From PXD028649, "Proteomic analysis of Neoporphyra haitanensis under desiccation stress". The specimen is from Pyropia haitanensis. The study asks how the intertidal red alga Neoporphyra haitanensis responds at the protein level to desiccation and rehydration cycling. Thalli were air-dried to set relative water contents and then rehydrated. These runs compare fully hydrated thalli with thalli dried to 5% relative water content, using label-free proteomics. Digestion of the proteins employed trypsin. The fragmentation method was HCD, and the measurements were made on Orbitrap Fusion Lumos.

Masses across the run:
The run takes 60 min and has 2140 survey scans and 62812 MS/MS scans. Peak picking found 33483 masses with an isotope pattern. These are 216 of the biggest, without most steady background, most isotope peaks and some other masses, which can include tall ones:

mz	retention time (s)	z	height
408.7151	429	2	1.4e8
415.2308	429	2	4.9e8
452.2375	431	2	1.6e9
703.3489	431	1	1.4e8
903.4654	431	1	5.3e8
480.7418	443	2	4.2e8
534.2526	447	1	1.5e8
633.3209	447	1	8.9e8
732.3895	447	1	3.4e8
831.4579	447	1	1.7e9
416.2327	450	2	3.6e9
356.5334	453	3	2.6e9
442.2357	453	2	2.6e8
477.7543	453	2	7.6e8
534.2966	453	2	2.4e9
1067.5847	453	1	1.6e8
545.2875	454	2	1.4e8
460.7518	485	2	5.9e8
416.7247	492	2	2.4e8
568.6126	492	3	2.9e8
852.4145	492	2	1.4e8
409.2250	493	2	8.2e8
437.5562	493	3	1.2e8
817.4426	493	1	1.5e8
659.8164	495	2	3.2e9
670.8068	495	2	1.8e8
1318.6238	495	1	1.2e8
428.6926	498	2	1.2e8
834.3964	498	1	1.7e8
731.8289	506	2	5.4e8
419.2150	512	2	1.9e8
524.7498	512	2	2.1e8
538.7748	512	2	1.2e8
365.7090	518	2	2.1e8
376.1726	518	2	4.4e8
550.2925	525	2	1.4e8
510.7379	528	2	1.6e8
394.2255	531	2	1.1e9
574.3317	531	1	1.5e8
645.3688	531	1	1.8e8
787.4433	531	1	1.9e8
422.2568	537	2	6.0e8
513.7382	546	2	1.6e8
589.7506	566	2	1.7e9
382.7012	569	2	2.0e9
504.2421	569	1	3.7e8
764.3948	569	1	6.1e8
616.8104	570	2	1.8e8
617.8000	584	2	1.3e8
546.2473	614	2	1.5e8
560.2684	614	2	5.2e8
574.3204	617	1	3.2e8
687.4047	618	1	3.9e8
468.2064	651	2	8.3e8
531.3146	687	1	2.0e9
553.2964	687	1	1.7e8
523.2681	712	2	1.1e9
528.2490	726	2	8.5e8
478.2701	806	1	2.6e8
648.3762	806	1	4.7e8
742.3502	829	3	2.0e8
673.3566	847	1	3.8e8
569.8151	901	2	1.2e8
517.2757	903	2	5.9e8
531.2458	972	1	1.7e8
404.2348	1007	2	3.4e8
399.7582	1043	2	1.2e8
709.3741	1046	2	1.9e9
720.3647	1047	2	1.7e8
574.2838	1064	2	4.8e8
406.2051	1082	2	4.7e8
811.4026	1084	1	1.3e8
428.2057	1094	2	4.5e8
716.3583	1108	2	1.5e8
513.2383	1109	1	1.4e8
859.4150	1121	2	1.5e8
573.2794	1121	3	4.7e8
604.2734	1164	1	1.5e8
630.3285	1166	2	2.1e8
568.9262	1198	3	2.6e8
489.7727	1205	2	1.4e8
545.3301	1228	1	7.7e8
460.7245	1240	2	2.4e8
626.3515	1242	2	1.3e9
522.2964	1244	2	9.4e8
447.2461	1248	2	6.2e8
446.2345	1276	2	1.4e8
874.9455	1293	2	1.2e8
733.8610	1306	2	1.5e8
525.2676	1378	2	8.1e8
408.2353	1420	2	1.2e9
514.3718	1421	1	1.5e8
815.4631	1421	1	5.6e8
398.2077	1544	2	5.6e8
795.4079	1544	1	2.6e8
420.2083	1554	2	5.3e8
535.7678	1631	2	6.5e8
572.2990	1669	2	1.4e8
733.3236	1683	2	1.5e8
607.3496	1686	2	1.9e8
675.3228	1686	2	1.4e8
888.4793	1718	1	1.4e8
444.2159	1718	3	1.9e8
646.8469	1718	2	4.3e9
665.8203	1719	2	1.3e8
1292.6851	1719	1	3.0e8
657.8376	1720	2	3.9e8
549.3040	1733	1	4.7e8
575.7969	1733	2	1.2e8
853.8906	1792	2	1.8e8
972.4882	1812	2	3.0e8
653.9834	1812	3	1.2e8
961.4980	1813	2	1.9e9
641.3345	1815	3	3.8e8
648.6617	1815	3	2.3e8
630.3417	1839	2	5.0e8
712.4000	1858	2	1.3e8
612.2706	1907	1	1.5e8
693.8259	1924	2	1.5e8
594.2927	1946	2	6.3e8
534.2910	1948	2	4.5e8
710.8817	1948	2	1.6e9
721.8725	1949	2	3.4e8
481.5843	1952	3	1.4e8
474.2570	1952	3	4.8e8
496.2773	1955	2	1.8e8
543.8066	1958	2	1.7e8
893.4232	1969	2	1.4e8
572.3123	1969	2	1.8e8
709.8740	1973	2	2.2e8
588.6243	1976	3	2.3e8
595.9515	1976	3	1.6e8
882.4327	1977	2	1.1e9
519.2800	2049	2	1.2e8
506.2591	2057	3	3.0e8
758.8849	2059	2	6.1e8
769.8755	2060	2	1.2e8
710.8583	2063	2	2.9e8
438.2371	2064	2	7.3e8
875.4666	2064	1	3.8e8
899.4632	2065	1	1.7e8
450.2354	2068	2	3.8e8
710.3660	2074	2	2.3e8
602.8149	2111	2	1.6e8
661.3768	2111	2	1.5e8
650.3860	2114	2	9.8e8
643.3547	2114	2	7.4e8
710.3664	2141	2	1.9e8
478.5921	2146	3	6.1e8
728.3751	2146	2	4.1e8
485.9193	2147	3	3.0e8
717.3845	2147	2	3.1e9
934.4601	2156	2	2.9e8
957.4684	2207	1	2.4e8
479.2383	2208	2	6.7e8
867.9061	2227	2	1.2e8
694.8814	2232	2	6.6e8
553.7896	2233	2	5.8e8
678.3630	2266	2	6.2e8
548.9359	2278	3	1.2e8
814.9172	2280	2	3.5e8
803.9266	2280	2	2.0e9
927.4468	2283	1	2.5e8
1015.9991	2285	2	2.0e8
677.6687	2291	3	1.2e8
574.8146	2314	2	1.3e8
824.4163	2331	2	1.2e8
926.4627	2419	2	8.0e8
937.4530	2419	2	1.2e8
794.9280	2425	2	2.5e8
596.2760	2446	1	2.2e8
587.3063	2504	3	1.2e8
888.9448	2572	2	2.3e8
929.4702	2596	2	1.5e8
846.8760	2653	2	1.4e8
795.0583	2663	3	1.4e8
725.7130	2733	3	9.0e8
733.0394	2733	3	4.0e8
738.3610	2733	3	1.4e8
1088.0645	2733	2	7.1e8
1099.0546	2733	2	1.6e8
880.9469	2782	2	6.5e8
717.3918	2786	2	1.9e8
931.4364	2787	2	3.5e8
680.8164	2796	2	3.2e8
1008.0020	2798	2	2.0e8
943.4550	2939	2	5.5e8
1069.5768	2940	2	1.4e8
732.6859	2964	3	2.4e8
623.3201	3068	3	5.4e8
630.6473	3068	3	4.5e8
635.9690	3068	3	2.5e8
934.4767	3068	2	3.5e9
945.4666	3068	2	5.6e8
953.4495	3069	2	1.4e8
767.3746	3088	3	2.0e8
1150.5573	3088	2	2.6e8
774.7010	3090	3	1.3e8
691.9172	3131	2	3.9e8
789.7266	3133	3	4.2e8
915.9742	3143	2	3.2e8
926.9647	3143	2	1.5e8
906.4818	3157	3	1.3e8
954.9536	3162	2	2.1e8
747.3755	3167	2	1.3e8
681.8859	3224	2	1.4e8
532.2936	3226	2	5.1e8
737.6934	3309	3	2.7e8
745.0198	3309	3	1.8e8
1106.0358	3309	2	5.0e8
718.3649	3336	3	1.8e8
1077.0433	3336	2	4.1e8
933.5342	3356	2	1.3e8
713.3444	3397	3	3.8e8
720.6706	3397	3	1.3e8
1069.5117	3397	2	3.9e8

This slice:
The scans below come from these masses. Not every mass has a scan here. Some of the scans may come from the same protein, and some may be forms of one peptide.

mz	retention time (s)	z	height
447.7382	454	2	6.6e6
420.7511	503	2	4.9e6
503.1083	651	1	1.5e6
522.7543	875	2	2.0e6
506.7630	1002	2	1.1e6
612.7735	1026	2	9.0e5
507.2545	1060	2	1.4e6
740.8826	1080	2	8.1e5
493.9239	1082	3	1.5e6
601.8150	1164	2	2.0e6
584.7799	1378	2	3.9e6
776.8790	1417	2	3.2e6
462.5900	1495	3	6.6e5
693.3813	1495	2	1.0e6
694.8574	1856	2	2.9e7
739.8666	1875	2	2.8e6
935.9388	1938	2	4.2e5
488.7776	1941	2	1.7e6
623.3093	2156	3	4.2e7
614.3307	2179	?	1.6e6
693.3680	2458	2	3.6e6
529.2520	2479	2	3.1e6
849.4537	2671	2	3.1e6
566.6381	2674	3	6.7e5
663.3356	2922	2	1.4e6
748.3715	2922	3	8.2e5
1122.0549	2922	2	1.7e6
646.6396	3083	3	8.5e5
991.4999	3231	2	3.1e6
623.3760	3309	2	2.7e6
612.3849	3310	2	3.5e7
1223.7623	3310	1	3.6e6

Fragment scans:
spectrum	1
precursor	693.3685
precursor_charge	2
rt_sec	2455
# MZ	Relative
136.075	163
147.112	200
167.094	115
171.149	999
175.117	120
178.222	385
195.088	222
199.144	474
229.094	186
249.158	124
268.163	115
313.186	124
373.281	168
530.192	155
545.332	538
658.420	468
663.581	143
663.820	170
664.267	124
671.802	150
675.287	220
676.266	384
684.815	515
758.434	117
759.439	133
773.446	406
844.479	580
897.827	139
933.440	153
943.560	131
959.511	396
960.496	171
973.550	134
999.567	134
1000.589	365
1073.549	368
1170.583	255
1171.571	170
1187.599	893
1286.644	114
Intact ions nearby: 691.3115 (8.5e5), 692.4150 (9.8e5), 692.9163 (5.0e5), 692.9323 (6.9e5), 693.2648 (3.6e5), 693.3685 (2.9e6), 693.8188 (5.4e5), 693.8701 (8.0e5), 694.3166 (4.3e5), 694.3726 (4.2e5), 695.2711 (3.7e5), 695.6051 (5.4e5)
Ions assigned: 147.112 [y1 +K] | 373.281 [y3 +LL] | 545.332 [y5 +GD] | 658.420 [y6 +I] | 773.446 [y7 +D] | 844.479 [y8 +A] | 959.511 [y9 +D] | 1073.549 [y10 +N] | 1187.599 [y11 +N] | 1286.644 [y12 +V] | 199.144 [b2 +VV] | 313.186 [b3 +N] | 1170.583 [y11-NH3] | 171.149 [a2] | 229.094 [int. NN]
Proposed peptide: VVNNDADIGDLLK - 0.99
Source protein: Uncharacterized protein (I4F81_011762, A0ACC3CG76, Pyropia yezoensis)

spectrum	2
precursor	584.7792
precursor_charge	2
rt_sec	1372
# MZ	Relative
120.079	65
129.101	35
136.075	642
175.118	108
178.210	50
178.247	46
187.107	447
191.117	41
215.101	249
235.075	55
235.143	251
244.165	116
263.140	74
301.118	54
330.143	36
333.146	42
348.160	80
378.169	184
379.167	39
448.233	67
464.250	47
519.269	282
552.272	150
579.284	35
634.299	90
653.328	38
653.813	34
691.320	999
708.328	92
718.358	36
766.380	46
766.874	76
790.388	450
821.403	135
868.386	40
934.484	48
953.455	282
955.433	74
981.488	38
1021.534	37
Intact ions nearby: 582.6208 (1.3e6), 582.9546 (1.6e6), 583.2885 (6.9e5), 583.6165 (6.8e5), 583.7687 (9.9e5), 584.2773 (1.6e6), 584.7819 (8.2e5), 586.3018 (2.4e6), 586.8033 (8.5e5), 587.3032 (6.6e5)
Ions assigned: 244.165 [y2 +PK] | 464.250 [y4 +GY] | 579.284 [y5 +D] | 708.328 [y6 +E] | 821.403 [y7 +I] | 934.484 [y8 +I] | 1021.534 [y9 +S] | 235.075 [b2 +M(ox)S] | 348.160 [b3 +I] | 129.101 [y1-H2O] | 330.143 [b3-H2O] | 136.075 [imm Y]
Proposed peptide: M(ox)SIIEDGYPK - 0.90
Source protein: Uncharacterized protein (I4F81_011762, A0ACC3CG76, Pyropia yezoensis)
Probable second peptide in the scan: DVYVGDAAMAR/2 at m/z 584.28, with 175.118 [y1] | 215.101 [b2] | 378.169 [b3] | 448.233 [y4] | 519.269 [y5] | 634.299 [y6] | 691.320 [y7] | 790.388 [y8] | 953.455 [y9]

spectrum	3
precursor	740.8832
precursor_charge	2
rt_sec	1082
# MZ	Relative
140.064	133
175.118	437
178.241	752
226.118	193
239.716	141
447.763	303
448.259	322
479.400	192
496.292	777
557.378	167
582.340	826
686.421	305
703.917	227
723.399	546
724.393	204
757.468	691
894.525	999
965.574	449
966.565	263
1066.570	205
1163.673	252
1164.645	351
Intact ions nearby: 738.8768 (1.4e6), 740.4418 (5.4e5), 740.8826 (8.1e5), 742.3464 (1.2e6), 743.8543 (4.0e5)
Ions assigned: 175.118 [y1 +R] | 557.378 [y5] | 686.421 [y6 +E] | 757.468 [y7 +A] | 894.525 [y8 +H] | 447.763 [y8 2+] | 965.574 [y9 +A] | 1163.673 [y11 +PT] | 582.340 [y11 2+]
Proposed peptide: SNDPTAHAEVVAIR isolated at M+1 - 0.90
Source protein: Uncharacterized protein (I4F81_002743, A0ACC3BR70, Pyropia yezoensis)

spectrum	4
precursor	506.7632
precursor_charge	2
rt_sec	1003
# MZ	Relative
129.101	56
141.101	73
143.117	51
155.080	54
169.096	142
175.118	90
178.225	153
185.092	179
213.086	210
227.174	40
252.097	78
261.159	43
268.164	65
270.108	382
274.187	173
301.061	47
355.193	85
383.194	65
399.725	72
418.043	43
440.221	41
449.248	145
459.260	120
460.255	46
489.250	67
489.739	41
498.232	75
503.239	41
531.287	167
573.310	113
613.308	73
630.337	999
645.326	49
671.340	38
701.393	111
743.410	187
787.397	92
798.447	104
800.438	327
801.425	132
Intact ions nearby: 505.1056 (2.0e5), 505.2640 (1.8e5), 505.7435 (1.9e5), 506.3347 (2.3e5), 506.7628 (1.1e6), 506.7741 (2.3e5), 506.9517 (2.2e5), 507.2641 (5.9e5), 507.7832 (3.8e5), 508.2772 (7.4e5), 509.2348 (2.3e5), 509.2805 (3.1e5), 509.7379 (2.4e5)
Ions assigned: 175.118 [y1 +R] | 459.260 [y5] | 573.310 [y6 +N] | 630.337 [y7 +G] | 743.410 [y8 +L] | 800.438 [y9 +G] | 449.248 [y10 2+ +P] | 213.086 [b2 +DP] | 270.108 [b3 +G] | 383.194 [b4 +L] | 440.221 [b5 +G] | 613.308 [y7-NH3] | 252.097 [b3-H2O] | 185.092 [a2] | 155.080 [int. PG] | 268.164 [int. PGL]
Proposed peptide: DPGLGNGGLGR - 0.99
Source protein: Uncharacterized protein (I4F81_011762, A0ACC3CG76, Pyropia yezoensis)

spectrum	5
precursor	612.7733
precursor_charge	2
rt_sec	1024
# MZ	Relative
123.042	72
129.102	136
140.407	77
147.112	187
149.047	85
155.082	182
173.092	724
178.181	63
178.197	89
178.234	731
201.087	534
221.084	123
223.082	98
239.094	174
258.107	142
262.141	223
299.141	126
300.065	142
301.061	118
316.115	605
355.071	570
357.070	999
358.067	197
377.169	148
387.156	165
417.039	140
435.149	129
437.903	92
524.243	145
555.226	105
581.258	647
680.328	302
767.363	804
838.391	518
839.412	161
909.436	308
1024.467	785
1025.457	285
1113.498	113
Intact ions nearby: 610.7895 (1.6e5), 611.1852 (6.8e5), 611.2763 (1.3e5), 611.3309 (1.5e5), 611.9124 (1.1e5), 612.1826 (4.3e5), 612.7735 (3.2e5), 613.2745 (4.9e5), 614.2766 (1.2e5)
Ions assigned: 147.112 [y1 +K] | 262.141 [y2 +D] | 377.169 [y3 +D] | 524.243 [y4 +F] | 581.258 [y5 +G] | 680.328 [y6 +V] | 767.363 [y7 +S] | 838.391 [y8 +A] | 909.436 [y9 +A] | 1024.467 [y10 +D] | 201.087 [b2 +AE] | 316.115 [b3 +D] | 387.156 [b4 +A] | 129.102 [y1-H2O] | 173.092 [a2]
Proposed peptide: AEDAASVGFDDK - 0.99
Source protein: Uncharacterized protein (I4F81_002743, A0ACC3BR70, Pyropia yezoensis)

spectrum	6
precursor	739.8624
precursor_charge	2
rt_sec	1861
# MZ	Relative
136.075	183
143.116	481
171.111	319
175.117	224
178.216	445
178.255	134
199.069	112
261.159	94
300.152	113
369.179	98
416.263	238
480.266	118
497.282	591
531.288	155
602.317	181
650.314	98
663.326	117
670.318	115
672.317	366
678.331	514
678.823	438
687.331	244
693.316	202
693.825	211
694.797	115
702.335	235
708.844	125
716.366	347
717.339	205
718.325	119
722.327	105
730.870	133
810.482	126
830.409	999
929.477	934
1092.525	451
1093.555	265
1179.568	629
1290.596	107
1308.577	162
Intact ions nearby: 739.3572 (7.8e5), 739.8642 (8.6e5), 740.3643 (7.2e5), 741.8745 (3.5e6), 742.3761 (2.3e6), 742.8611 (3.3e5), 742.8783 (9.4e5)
Ions assigned: 175.117 [y1 +R] | 416.263 [y3 +LQ] | 531.288 [y4 +D] | 602.317 [y5 +A] | 716.366 [y6 +N] | 830.409 [y7 +N] | 929.477 [y8 +V] | 1092.525 [y9 +Y] | 1179.568 [y10 +S] | 171.111 [b2 +GL] | 300.152 [b3 +E] | 1290.596 [y11-H2O] | 702.335 [y12-H2O 2+] | 369.179 [b4-H2O] | 143.116 [a2] | 730.870 [precursor-H2O 2+] | 136.075 [imm Y]
Proposed peptide: GLESYVNNADLQR - 0.90
Source protein: Uncharacterized protein (I4F81_011762, A0ACC3CG76, Pyropia yezoensis)

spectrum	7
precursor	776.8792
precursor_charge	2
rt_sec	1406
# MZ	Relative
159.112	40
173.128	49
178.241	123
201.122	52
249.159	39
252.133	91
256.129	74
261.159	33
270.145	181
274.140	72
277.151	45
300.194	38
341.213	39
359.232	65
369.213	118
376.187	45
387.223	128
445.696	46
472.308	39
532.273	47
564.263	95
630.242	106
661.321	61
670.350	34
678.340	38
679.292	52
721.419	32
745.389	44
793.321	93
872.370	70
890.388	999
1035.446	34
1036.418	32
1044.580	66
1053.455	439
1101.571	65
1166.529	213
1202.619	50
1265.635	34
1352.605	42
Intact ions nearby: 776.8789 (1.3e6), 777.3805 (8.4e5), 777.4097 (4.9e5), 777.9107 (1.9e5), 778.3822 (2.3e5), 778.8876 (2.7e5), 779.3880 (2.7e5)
Ions assigned: 261.159 [y3 +GGK] | 376.187 [y4 +D] | 564.263 [y6 +ST] | 679.292 [y7 +D] | 793.321 [y8 +N] | 890.388 [y9 +P] | 445.696 [y9 2+] | 1053.455 [y10 +Y] | 1166.529 [y11 +L] | 201.122 [b2 +IS] | 387.223 [b4 +SV] | 872.370 [y9-H2O] | 1035.446 [y10-H2O] | 1036.418 [y10-NH3] | 270.145 [b3-H2O] | 369.213 [b4-H2O] | 173.128 [a2] | 359.232 [a4] | 256.129 [int. SSV-H2O] | 274.140 [int. SSV] | 300.194 [int. SVL] | 630.242 [int. PNDSTD]
Proposed peptide: ISSVLYPNDSTDGGK - 0.99
Source protein: Uncharacterized protein (I4F81_011762, A0ACC3CG76, Pyropia yezoensis)

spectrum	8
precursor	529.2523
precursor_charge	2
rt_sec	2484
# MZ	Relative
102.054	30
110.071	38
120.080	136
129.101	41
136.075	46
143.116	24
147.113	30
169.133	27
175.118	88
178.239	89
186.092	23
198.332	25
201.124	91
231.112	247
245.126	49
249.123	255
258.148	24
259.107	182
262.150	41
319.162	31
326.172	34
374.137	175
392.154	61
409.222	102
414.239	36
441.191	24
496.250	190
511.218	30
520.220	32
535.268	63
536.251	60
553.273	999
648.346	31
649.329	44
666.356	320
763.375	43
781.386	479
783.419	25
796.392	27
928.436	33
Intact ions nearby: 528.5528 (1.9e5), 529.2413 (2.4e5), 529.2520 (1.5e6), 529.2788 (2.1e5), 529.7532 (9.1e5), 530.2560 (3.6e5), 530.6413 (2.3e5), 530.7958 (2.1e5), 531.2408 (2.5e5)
Ions assigned: 175.118 [y1 +R] | 262.150 [y2 +S] | 409.222 [y3 +F] | 496.250 [y4 +S] | 553.273 [y5 +G] | 666.356 [y6 +L] | 781.386 [y7 +D] | 928.436 [y8 +F] | 245.126 [y2-NH3] | 535.268 [y5-H2O] | 536.251 [y5-NH3] | 648.346 [y6-H2O] | 649.329 [y6-NH3] | 763.375 [y7-H2O] | 259.107 [b2-H2O] | 374.137 [b3-H2O] | 102.054 [a1] | 249.123 [a2] | 120.080 [imm F]
Proposed peptide: EFDLGSFSR - 0.99
Source protein: Uncharacterized protein (I4F81_011762, A0ACC3CG76, Pyropia yezoensis)

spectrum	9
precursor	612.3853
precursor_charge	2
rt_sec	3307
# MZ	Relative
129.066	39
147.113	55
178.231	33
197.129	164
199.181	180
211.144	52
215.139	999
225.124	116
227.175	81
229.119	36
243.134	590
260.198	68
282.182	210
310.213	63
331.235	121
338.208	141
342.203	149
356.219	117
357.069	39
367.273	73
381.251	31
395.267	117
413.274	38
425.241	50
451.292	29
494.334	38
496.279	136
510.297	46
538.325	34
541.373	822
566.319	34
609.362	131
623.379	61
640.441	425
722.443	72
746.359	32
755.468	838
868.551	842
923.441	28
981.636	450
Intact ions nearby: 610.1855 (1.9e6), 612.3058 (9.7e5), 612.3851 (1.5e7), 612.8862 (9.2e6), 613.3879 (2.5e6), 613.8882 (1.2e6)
Ions assigned: 147.113 [y1 +K] | 260.198 [y2 +I] | 331.235 [y3 +A] | 541.373 [y5 +PL] | 640.441 [y6 +V] | 755.468 [y7 +D] | 868.551 [y8 +L] | 981.636 [y9 +I] | 243.134 [b2 +EI] | 356.219 [b3 +I] | 225.124 [b2-H2O] | 338.208 [b3-H2O] | 451.292 [b4-H2O] | 566.319 [b5-H2O] | 215.139 [a2] | 197.129 [int. VP] | 199.181 [int. II-CO] | 211.144 [int. PL] | 227.175 [int. II] | 229.119 [int. LD] | 282.182 [int. PLA] | 310.213 [int. VPL] | 342.203 [int. ILD] | 381.251 [int. VPLA] | 395.267 [int. PLAI] | 425.241 [int. LDVP]
Proposed peptide: EIILDVPLAIK - 0.99
Source protein: Photosystem I reaction center subunit III (psaF, Q1XDU4, Pyropia yezoensis)

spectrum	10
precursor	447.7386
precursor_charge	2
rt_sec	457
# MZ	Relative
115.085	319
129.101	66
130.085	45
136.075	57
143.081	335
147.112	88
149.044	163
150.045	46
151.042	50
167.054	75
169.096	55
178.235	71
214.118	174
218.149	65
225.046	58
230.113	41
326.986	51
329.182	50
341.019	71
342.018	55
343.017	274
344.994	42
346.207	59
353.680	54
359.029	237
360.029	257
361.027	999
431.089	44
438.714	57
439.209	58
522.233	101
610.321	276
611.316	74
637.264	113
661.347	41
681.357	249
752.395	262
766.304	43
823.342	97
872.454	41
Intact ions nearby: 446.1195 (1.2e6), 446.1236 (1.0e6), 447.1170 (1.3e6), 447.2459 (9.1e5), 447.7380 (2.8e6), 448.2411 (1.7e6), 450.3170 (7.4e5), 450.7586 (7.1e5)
Ions assigned: 147.112 [y1 +K] | 218.149 [y2 +A] | 346.207 [y3 +Q] | 610.321 [y5 +YT] | 681.357 [y6 +A] | 752.395 [y7 +A] | 143.081 [b2 +AA] | 214.118 [b3 +A] | 129.101 [y1-H2O] | 130.085 [y1-NH3] | 329.182 [y3-NH3] | 115.085 [a2] | 136.075 [imm Y]
Proposed peptide: AAAAYTQAK - 0.99
Source protein: Uncharacterized protein (I4F81_011762, A0ACC3CG76, Pyropia yezoensis)

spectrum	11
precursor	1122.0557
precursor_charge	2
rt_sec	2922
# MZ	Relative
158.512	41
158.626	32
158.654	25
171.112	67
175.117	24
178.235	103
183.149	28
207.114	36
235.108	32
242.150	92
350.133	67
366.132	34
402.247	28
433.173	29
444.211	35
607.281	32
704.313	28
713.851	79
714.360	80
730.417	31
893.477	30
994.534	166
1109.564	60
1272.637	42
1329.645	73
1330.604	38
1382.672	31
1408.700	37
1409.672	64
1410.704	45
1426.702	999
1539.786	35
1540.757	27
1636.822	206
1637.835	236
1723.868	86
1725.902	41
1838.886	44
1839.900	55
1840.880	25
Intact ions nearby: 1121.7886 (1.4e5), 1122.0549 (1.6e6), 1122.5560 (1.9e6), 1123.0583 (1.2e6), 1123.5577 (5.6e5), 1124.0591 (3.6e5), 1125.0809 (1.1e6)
Ions assigned: 175.117 [y1 +R] | 402.247 [y3 +NL] | 730.417 [y6 +NTL] | 893.477 [y7 +Y] | 994.534 [y8 +T] | 1109.564 [y9 +D] | 1272.637 [y10 +Y] | 1329.645 [y11 +G] | 1426.702 [y12 +P] | 713.851 [y12 2+] | 1539.786 [y13 +I] | 1636.822 [y14 +P] | 1723.868 [y15 +S] | 1838.886 [y16 +D] | 171.112 [b2 +AV] | 242.150 [b3 +A] | 607.281 [b6 +YDS] | 704.313 [b7 +P] | 1408.700 [y12-H2O] | 1409.672 [y12-NH3] | 207.114 [int. AY-CO] | 235.108 [int. AY] | 350.133 [int. AYD] | 366.132 [int. YDS] | 433.173 [int. PGYD] | 1637.835 [y14 13C] | 1839.900 [y16 13C]
Proposed peptide: AVAYDSPIPGYDTYNTLNLR - 0.99
Source protein: Uncharacterized protein (I4F81_011762, A0ACC3CG76, Pyropia yezoensis)

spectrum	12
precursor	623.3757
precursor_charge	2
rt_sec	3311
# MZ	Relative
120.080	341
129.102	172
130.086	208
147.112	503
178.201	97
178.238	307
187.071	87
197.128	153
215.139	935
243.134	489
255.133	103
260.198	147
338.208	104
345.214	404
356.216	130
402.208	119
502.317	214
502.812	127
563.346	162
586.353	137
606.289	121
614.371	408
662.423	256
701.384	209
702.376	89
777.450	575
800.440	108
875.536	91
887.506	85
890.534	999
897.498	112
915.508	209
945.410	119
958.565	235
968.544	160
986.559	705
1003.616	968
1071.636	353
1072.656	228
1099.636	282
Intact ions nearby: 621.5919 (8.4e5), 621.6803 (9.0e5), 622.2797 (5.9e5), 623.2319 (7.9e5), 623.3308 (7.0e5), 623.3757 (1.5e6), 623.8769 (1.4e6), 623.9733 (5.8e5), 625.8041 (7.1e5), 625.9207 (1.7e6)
Ions assigned: -
Proposed peptide: no peptide assigned

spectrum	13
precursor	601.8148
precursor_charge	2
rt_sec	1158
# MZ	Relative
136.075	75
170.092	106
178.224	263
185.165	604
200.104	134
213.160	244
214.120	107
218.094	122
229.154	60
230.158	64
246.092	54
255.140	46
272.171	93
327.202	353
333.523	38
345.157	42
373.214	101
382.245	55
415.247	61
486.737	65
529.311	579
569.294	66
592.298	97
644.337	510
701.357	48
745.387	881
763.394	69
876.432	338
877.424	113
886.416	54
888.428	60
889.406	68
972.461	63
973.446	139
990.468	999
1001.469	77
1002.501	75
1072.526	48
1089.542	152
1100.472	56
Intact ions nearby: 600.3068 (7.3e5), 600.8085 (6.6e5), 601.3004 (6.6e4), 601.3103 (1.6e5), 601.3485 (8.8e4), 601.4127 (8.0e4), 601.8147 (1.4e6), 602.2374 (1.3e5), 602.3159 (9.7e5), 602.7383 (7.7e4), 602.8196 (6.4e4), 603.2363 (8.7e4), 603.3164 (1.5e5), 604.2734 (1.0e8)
Ions assigned: 272.171 [y2 +PR] | 373.214 [y3 +T] | 529.311 [y5 +GV] | 644.337 [y6 +N(deam)] | 745.387 [y7 +T] | 876.432 [y8 +M] | 990.468 [y9 +N] | 1089.542 [y10 +V] | 213.160 [b2 +IV] | 327.202 [b3 +N] | 972.461 [y9-H2O] | 973.446 [y9-NH3] | 486.737 [y9-H2O 2+] | 185.165 [a2] | 214.120 [int. VN] | 218.094 [int. NM-CO] | 246.092 [int. NM] | 345.157 [int. VNM]
Proposed peptide: IVNMTN(deam)GVTPR - 0.99
Source protein: Uncharacterized protein (I4F81_011762, A0ACC3CG76, Pyropia yezoensis)

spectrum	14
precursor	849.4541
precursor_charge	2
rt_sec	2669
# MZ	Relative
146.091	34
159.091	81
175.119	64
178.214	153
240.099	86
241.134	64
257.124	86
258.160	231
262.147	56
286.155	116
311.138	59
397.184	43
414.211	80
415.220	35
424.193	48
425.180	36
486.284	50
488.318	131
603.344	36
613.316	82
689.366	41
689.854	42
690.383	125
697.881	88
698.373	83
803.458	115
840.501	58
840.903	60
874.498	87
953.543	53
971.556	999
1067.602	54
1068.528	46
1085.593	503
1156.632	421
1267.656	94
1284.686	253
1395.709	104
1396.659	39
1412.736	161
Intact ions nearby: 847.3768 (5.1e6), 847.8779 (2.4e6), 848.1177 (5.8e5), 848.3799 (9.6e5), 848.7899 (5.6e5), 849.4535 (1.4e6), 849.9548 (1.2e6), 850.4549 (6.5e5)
Ions assigned: 175.119 [y1 +R] | 262.147 [y2 +S] | 488.318 [y4 +II] | 603.344 [y5 +D] | 690.383 [y6 +S] | 803.458 [y7 +L] | 874.498 [y8 +A] | 971.556 [y9 +P] | 486.284 [y9 2+] | 1085.593 [y10 +N] | 1156.632 [y11 +A] | 1284.686 [y12 +Q] | 1412.736 [y13 +Q] | 286.155 [b2 +WV] | 414.211 [b3 +Q] | 613.316 [b5 +QA] | 953.543 [y9-H2O] | 1067.602 [y10-H2O] | 1267.656 [y12-NH3] | 1395.709 [y13-NH3] | 697.881 [y13-H2O 2+] | 698.373 [y13-NH3 2+] | 397.184 [b3-NH3] | 258.160 [a2] | 257.124 [int. QQ] | 159.091 [imm W]
Proposed peptide: WVQQANPALSDIISR - 0.99
Source protein: Uncharacterized protein (I4F81_011762, A0ACC3CG76, Pyropia yezoensis)

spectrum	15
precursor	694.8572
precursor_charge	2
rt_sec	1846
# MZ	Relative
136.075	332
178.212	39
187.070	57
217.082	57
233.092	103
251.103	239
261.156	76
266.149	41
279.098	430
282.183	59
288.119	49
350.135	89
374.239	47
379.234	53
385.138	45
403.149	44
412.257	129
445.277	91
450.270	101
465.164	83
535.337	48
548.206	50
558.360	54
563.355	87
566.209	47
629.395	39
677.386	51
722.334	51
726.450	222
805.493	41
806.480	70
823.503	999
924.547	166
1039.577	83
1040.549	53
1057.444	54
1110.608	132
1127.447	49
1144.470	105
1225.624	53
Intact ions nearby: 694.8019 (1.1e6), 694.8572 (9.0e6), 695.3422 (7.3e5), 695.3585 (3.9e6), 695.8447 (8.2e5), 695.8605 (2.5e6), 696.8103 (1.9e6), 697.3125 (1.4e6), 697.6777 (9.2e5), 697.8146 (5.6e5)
Ions assigned: 261.156 [y2 +NK] | 374.239 [y3 +L] | 445.277 [y4 +A] | 558.360 [y5 +L] | 629.395 [y6 +A] | 726.450 [y7 +P] | 823.503 [y8 +P] | 412.257 [y8 2+] | 924.547 [y9 +T] | 1039.577 [y10 +D] | 1110.608 [y11 +A] | 279.098 [b2 +YD] | 350.135 [b3 +A] | 465.164 [b4 +D] | 566.209 [b5 +T] | 806.480 [y8-NH3] | 251.103 [a2] | 187.070 [int. DA] | 217.082 [int. DT] | 266.149 [int. PPA] | 282.183 [int. PAL] | 288.119 [int. ADT] | 379.234 [int. PPAL] | 450.270 [int. PPALA] | 563.355 [int. PPALAL] | 136.075 [imm Y]
Proposed peptide: YDADTPPALALNK - 0.99
Source protein: Photosystem I reaction center subunit III (psaF, Q1XDU4, Pyropia yezoensis)

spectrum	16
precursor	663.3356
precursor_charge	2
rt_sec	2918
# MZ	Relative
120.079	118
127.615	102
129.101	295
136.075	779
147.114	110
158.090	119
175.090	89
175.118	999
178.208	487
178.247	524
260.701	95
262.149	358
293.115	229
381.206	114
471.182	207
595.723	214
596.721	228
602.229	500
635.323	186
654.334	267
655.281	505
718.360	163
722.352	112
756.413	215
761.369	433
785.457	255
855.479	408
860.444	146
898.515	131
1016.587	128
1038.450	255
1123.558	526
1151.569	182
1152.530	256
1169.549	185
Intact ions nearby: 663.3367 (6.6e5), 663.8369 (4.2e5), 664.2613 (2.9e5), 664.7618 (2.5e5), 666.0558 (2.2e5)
Ions assigned: 175.118 [y1 +R] | 756.413 [y6] | 855.479 [y7 +V] | 1169.549 [y9 +YE(na)] | 471.182 [b4] | 1038.450 [b9] | 158.090 [y1-NH3] | 1151.569 [y9-H2O] | 1152.530 [y9-NH3] | 129.101 [a2] | 654.334 [precursor-H2O 2+] | 136.075 [imm Y]
Proposed peptide: GVYEVPWANIR plus a sodium ion in place of a proton (+21.982 Da), site not determined - 0.90
Source protein: Uncharacterized protein (I4F81_011516, A0ACC3CGK0, Pyropia yezoensis)

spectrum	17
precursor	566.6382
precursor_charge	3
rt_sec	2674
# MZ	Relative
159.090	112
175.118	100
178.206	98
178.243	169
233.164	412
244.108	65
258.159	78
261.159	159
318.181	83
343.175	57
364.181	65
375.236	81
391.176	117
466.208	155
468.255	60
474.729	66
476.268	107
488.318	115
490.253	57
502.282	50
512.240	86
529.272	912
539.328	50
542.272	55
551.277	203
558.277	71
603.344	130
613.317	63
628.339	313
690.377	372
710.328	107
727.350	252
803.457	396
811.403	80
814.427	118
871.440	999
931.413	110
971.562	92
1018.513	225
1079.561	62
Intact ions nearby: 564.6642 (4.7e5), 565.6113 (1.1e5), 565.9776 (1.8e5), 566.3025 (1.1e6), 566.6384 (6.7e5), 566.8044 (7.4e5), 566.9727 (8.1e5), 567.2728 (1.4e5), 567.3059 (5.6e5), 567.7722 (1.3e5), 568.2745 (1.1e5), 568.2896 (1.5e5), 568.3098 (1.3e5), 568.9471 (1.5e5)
Same neutral mass as scan 14, in a different charge state and at about the same time. Shared peaks include scan 14's b5, y1, y4, y5, y6, y7 and y9.
Ions assigned: 175.118 [y1 +R] | 375.236 [y3 +IS] | 488.318 [y4 +I] | 603.344 [y5 +D] | 690.377 [y6 +S] | 803.457 [y7 +L] | 971.562 [y9 +PA] | 542.272 [b4] | 613.317 [b5 +A] | 727.350 [b6 +N] | 710.328 [b6-NH3] | 258.159 [a2] | 159.090 [imm W]
Proposed peptide: WVQQANPALSDIISR - 0.99
Source protein: Uncharacterized protein (I4F81_011762, A0ACC3CG76, Pyropia yezoensis)

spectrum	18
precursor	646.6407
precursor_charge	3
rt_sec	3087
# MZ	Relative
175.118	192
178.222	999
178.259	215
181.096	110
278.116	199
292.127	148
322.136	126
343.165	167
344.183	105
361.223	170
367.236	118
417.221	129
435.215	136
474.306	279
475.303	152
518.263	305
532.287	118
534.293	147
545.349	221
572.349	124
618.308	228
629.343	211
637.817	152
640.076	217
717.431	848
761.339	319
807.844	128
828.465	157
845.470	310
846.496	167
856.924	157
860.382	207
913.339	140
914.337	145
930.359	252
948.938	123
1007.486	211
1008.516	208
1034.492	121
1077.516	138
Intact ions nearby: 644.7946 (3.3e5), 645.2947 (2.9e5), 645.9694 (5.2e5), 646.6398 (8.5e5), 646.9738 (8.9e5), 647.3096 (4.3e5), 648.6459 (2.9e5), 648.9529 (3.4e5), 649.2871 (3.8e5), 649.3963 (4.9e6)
Ions assigned: 175.118 [y1 +R] | 361.223 [y3 +SV] | 474.306 [y4 +L] | 545.349 [y5 +A] | 717.431 [y7 +AT] | 845.470 [y8 +Q] | 278.116 [b2 +YN] | 930.359 [b8] | 828.465 [y8-NH3] | 913.339 [b8-NH3] | 914.337 [b8-NH3 13C]
Proposed peptide: YNFDDFGAYQATALSVR - 0.99
Source protein: Uncharacterized protein (I4F81_011762, A0ACC3CG76, Pyropia yezoensis)

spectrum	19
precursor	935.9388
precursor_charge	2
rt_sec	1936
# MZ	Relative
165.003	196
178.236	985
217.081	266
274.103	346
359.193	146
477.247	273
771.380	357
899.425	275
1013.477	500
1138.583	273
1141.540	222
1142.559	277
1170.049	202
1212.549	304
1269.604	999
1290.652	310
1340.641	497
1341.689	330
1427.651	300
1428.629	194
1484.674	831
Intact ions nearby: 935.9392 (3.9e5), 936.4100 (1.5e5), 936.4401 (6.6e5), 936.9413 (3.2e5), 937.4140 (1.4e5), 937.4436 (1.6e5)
Ions assigned: 477.247 [y4] | 771.380 [y6 +FF] | 899.425 [y7 +Q] | 1013.477 [y8 +N] | 1141.540 [y9 +Q] | 1269.604 [y11 +GA] | 1340.641 [y12 +A] | 1427.651 [y13 +S] | 1484.674 [y14 +G] | 217.081 [b2 +SE] | 274.103 [b3 +G]
Proposed peptide: SEGLGSAGAQNQFFSNTR - 0.99
Source protein: Probable protein-export membrane protein SecG (ORF71, M9PRR8, Pyropia haitanensis)

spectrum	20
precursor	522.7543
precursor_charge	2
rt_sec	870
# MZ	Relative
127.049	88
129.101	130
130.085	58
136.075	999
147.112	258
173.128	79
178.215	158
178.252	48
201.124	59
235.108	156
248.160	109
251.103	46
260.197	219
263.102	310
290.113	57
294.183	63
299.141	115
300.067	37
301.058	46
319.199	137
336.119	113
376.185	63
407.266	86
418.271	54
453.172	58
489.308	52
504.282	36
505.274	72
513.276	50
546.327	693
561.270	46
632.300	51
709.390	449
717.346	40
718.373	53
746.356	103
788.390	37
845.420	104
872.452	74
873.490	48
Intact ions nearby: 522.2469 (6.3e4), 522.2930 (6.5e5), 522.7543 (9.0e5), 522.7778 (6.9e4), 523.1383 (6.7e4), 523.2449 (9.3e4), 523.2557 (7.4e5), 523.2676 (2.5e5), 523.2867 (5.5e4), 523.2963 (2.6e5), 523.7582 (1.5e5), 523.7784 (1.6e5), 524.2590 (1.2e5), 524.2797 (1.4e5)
Ions assigned: 147.112 [y1 +K] | 248.160 [y2 +T] | 319.199 [y3 +A] | 418.271 [y4 +V] | 489.308 [y5 +A] | 546.327 [y6 +G] | 709.390 [y7 +Y] | 872.452 [y8 +Y] | 336.119 [b3 +GDY] | 129.101 [y1-H2O] | 130.085 [y1-NH3] | 136.075 [imm Y]
Proposed peptide: GDYYGAVATK - 0.99
Source protein: Uncharacterized protein (I4F81_011762, A0ACC3CG76, Pyropia yezoensis)

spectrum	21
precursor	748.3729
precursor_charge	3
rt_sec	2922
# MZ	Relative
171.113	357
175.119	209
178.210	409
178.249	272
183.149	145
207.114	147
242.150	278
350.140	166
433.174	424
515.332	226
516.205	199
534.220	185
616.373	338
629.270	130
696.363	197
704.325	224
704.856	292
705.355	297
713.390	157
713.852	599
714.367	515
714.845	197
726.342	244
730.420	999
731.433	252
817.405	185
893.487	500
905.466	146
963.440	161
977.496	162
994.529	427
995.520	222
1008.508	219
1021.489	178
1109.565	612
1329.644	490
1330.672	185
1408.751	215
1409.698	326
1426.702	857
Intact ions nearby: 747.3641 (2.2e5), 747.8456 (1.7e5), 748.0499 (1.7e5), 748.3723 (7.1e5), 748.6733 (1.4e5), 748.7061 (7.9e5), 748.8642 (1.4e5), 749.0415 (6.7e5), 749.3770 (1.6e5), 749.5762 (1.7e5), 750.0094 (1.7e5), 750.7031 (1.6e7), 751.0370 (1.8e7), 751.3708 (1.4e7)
The same neutral mass as scan 11, at another charge and at about the same time. Shared peaks include scan 11's y1, y6, y7, y8, y9, y11, y12 and y12 2+.
Ions assigned: 175.119 [y1 +R] | 515.332 [y4 +LNL] | 616.373 [y5 +T] | 730.420 [y6 +N] | 893.487 [y7 +Y] | 994.529 [y8 +T] | 1109.565 [y9 +D] | 1329.644 [y11 +GY] | 1426.702 [y12 +P] | 713.852 [y12 2+] | 171.113 [b2 +AV] | 242.150 [b3 +A] | 704.325 [b7] | 817.405 [b8 +I] | 713.390 [y6-NH3] | 977.496 [y8-NH3] | 433.174 [int. PGYD] | 534.220 [int. PGYDT]
Proposed peptide: AVAYDSPIPGYDTYNTLNLR - 0.99
Source protein: Uncharacterized protein (I4F81_011762, A0ACC3CG76, Pyropia yezoensis)

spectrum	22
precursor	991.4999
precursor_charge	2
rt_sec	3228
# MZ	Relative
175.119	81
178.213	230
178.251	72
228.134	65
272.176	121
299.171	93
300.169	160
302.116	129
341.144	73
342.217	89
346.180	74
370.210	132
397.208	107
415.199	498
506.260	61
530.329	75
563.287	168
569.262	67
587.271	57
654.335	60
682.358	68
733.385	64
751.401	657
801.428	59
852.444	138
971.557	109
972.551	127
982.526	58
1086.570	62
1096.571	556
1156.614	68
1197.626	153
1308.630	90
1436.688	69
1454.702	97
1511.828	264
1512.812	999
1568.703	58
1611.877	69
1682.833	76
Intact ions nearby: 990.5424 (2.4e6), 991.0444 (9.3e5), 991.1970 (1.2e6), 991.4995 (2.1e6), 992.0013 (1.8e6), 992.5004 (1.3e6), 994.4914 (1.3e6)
Ions assigned: 397.208 [y3 +SYK] | 654.335 [y6 +GSI] | 751.401 [y7 +P] | 852.444 [y8 +T] | 1096.571 [y10 +PF] | 1197.626 [y11 +T] | 1454.702 [y13 +EQ] | 1682.833 [y15 +DI] | 300.169 [b2 +IW] | 415.199 [b3 +D] | 733.385 [y7-H2O] | 1308.630 [y12-NH3] | 1436.688 [y13-H2O] | 272.176 [a2] | 302.116 [int. WD]
Proposed peptide: IWDIEQTPFTPGSISYK - 0.99
Source protein: Uncharacterized protein (I4F81_011762, A0ACC3CG76, Pyropia yezoensis)

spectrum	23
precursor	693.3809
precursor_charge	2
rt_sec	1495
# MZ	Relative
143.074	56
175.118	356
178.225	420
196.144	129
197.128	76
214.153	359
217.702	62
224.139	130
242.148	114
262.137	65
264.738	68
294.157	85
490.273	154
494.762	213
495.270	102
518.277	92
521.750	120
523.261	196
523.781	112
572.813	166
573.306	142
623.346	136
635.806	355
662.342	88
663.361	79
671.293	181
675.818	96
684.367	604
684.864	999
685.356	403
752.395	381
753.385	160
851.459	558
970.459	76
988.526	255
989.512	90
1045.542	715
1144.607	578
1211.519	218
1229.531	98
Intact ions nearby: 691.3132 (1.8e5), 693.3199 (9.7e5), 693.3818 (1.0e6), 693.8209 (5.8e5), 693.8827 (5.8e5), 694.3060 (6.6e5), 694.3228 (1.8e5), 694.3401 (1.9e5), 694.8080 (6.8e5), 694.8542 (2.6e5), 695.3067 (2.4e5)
Ions assigned: 175.118 [y1 +R] | 623.346 [y5] | 752.395 [y6 +E] | 851.459 [y7 +V] | 988.526 [y8 +H] | 494.762 [y8 2+] | 1045.542 [y9 +G] | 1144.607 [y10 +V] | 572.813 [y10 2+] | 242.148 [b2 +QI] | 224.139 [b2-H2O] | 518.277 [b5-NH3] | 214.153 [a2] | 684.367 [precursor-H2O 2+] | 684.864 [precursor-NH3 2+] | 294.157 [int. VGH]
Proposed peptide: QIVGHVEYTLAR - 0.99
Source protein: Uncharacterized protein (I4F81_011762, A0ACC3CG76, Pyropia yezoensis)

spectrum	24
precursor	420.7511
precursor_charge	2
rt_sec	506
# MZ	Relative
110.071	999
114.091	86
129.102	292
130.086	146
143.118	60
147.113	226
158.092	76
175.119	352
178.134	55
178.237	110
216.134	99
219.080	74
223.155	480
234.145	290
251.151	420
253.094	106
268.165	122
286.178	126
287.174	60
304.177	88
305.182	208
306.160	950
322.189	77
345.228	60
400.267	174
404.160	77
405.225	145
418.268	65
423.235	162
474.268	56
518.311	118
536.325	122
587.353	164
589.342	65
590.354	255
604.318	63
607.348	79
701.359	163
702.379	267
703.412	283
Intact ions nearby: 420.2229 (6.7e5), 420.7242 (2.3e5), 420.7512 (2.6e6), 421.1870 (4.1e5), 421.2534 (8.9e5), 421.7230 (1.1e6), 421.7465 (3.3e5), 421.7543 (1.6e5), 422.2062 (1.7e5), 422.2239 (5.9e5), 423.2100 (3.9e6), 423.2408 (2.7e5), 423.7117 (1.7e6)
Ions assigned: 147.113 [y1 +K] | 234.145 [y2 +S] | 305.182 [y3 +A] | 418.268 [y4 +I] | 590.354 [y6 +AT] | 251.151 [b2 +HL] | 322.189 [b3 +A] | 423.235 [b4 +T] | 536.325 [b5 +I] | 607.348 [b6 +A] | 304.177 [b6 2+] | 129.102 [y1-H2O] | 130.086 [y1-NH3] | 216.134 [y2-H2O] | 287.174 [y3-H2O] | 405.225 [b4-H2O] | 518.311 [b5-H2O] | 589.342 [b6-H2O] | 223.155 [a2] | 268.165 [int. LAT-H2O] | 286.178 [int. LAT] | 110.071 [imm H]
Proposed peptide: HLATIASK - 0.99
Source protein: Uncharacterized protein (I4F81_011762, A0ACC3CG76, Pyropia yezoensis)

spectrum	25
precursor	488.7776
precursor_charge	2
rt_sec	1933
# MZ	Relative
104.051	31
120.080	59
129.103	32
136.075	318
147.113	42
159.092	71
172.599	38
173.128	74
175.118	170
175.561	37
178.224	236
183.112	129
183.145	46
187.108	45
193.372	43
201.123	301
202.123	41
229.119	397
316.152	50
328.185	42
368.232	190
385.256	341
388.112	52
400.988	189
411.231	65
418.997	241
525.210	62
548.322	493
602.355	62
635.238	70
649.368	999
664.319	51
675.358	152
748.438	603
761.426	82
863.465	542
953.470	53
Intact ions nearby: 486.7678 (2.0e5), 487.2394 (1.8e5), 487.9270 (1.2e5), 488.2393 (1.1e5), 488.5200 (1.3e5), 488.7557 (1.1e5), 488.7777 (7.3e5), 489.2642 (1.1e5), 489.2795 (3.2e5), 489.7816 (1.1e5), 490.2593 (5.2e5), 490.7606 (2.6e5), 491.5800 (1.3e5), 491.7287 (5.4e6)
Ions assigned: 175.118 [y1 +R] | 385.256 [y3 +PI] | 548.322 [y4 +Y] | 649.368 [y5 +T] | 748.438 [y6 +V] | 863.465 [y7 +D] | 229.119 [b2 +LD] | 328.185 [b3 +V] | 368.232 [y3-NH3] | 201.123 [a2] | 316.152 [int. DVT] | 136.075 [imm Y]
Proposed peptide: LDVTYPIR - 0.99
Source protein: Uncharacterized protein (I4F81_011762, A0ACC3CG76, Pyropia yezoensis)

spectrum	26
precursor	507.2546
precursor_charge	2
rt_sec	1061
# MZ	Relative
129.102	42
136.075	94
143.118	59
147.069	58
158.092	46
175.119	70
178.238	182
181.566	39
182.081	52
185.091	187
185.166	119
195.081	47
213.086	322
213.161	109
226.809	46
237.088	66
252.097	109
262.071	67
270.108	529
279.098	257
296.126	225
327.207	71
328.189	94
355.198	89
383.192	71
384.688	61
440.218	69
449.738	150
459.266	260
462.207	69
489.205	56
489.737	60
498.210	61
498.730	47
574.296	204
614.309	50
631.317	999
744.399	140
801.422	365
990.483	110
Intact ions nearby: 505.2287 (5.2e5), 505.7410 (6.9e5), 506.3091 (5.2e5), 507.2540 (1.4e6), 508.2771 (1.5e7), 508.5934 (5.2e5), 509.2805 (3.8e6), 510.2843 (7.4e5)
Compared with scan 4, the neutral mass is about 0.98 Da heavier. The peaks in common include that scan's b2, b3, b4, b5, y1 and y5. Shifted by that mass, divided by the ion's charge: scan 4's y6 to 574.296, y7 to 631.317, y8 to 744.399, y9 to 801.422, y10 2+ to 449.738.
Ions assigned: 175.119 [y1 +R] | 459.266 [y5] | 574.296 [y6 +N(deam)] | 631.317 [y7 +G] | 744.399 [y8 +L] | 801.422 [y9 +G] | 449.738 [y10 2+ +P] | 213.086 [b2 +DP] | 270.108 [b3 +G] | 383.192 [b4 +L] | 440.218 [b5 +G] | 158.092 [y1-NH3] | 252.097 [b3-H2O] | 185.091 [a2] | 355.198 [a4]
Proposed peptide: DPGLGN(deam)GGLGR - 0.99
Source protein: Uncharacterized protein (I4F81_011762, A0ACC3CG76, Pyropia yezoensis)

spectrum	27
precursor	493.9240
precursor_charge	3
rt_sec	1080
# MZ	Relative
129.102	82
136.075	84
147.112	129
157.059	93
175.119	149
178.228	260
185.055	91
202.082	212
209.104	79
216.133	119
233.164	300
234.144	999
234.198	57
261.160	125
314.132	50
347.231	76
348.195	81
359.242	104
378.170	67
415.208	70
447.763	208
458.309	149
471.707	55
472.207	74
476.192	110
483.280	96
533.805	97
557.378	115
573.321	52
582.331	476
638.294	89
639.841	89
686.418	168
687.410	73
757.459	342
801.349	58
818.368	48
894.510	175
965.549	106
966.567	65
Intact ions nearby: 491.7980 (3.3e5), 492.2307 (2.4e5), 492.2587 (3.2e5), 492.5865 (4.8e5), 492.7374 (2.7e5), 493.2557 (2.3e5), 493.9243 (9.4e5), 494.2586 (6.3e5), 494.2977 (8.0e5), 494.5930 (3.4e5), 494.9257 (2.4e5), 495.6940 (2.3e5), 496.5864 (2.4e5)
Ions assigned: 175.119 [y1 +R] | 359.242 [y3 +AI] | 458.309 [y4 +V] | 557.378 [y5 +V] | 686.418 [y6 +E] | 757.459 [y7 +A] | 894.510 [y8 +H] | 447.763 [y8 2+] | 965.549 [y9 +A] | 483.280 [y9 2+] | 533.805 [y10 2+ +T] | 582.331 [y11 2+ +P] | 639.841 [y12 2+ +D] | 202.082 [b2 +SN] | 573.321 [y11-H2O 2+] | 185.055 [b2-NH3] | 209.104 [int. AH]
Proposed peptide: SNDPTAHAEVVAIR - 0.99
Source protein: Uncharacterized protein (I4F81_002743, A0ACC3BR70, Pyropia yezoensis)

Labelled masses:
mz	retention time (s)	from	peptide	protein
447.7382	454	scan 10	AAAAYTQAK	Uncharacterized protein (A0ACC3CG76)
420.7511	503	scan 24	HLATIASK	Uncharacterized protein (A0ACC3CG76)
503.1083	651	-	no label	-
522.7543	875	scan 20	GDYYGAVATK	Uncharacterized protein (A0ACC3CG76)
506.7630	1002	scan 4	DPGLGNGGLGR	Uncharacterized protein (A0ACC3CG76)
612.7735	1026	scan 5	AEDAASVGFDDK	Uncharacterized protein (A0ACC3BR70)
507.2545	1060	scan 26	DPGLGN(deam)GGLGR	Uncharacterized protein (A0ACC3CG76)
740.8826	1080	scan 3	SNDPTAHAEVVAIR isolated at M+1	Uncharacterized protein (A0ACC3BR70)
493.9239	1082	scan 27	SNDPTAHAEVVAIR	Uncharacterized protein (A0ACC3BR70)
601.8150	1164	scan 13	IVNMTN(deam)GVTPR	Uncharacterized protein (A0ACC3CG76)
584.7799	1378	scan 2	M(ox)SIIEDGYPK	Uncharacterized protein (A0ACC3CG76)
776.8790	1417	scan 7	ISSVLYPNDSTDGGK	Uncharacterized protein (A0ACC3CG76)
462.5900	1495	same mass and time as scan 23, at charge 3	QIVGHVEYTLAR	Uncharacterized protein (A0ACC3CG76)
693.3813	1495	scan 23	QIVGHVEYTLAR	Uncharacterized protein (A0ACC3CG76)
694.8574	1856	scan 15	YDADTPPALALNK	psaF
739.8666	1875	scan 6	GLESYVNNADLQR	Uncharacterized protein (A0ACC3CG76)
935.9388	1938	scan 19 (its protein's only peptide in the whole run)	SEGLGSAGAQNQFFSNTR	ORF71 (rests on one peptide)
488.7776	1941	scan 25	LDVTYPIR	Uncharacterized protein (A0ACC3CG76)
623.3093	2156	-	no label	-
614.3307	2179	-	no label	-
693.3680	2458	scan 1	VVNNDADIGDLLK	Uncharacterized protein (A0ACC3CG76)
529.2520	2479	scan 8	EFDLGSFSR	Uncharacterized protein (A0ACC3CG76)
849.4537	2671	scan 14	WVQQANPALSDIISR	Uncharacterized protein (A0ACC3CG76)
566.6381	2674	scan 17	WVQQANPALSDIISR	Uncharacterized protein (A0ACC3CG76)
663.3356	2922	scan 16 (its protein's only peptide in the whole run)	GVYEVPWANIR plus a sodium ion in place of a proton (+21.982 Da), site not determined	Uncharacterized protein (A0ACC3CGK0) (rests on one peptide)
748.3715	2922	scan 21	AVAYDSPIPGYDTYNTLNLR	Uncharacterized protein (A0ACC3CG76)
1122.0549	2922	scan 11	AVAYDSPIPGYDTYNTLNLR	Uncharacterized protein (A0ACC3CG76)
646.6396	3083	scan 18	YNFDDFGAYQATALSVR	Uncharacterized protein (A0ACC3CG76)
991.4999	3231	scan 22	IWDIEQTPFTPGSISYK	Uncharacterized protein (A0ACC3CG76)
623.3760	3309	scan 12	no label	-
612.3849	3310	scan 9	EIILDVPLAIK	psaF
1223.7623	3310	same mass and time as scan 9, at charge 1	EIILDVPLAIK	psaF

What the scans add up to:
- Scans 1, 2, 4, 6, 7, 8, 10, 11, 13, 14, 17, 18, 20, 21, 22, 23, 24, 25 and 26: 16 peptides of Uncharacterized protein (I4F81_011762, A0ACC3CG76, Pyropia yezoensis). These scans cover residues 66-77, 80-96, 164-174, 231-238, 260-279, 288-306, 312-326, 439-446, 457-466, 507-517, 519-533, 549-561, 641-649, 661-673 and 857-873 of its 883 residues.
- Scans 3, 5 and 27: 2 peptides of Uncharacterized protein (I4F81_002743, A0ACC3BR70, Pyropia yezoensis). These scans cover residues 59-72 and 116-127 of its 186 residues.
- Scans 9 and 15: 2 peptides of Photosystem I reaction center subunit III (psaF, Q1XDU4, Pyropia yezoensis). These scans cover residues 52-64 and 138-148 of its 181 residues.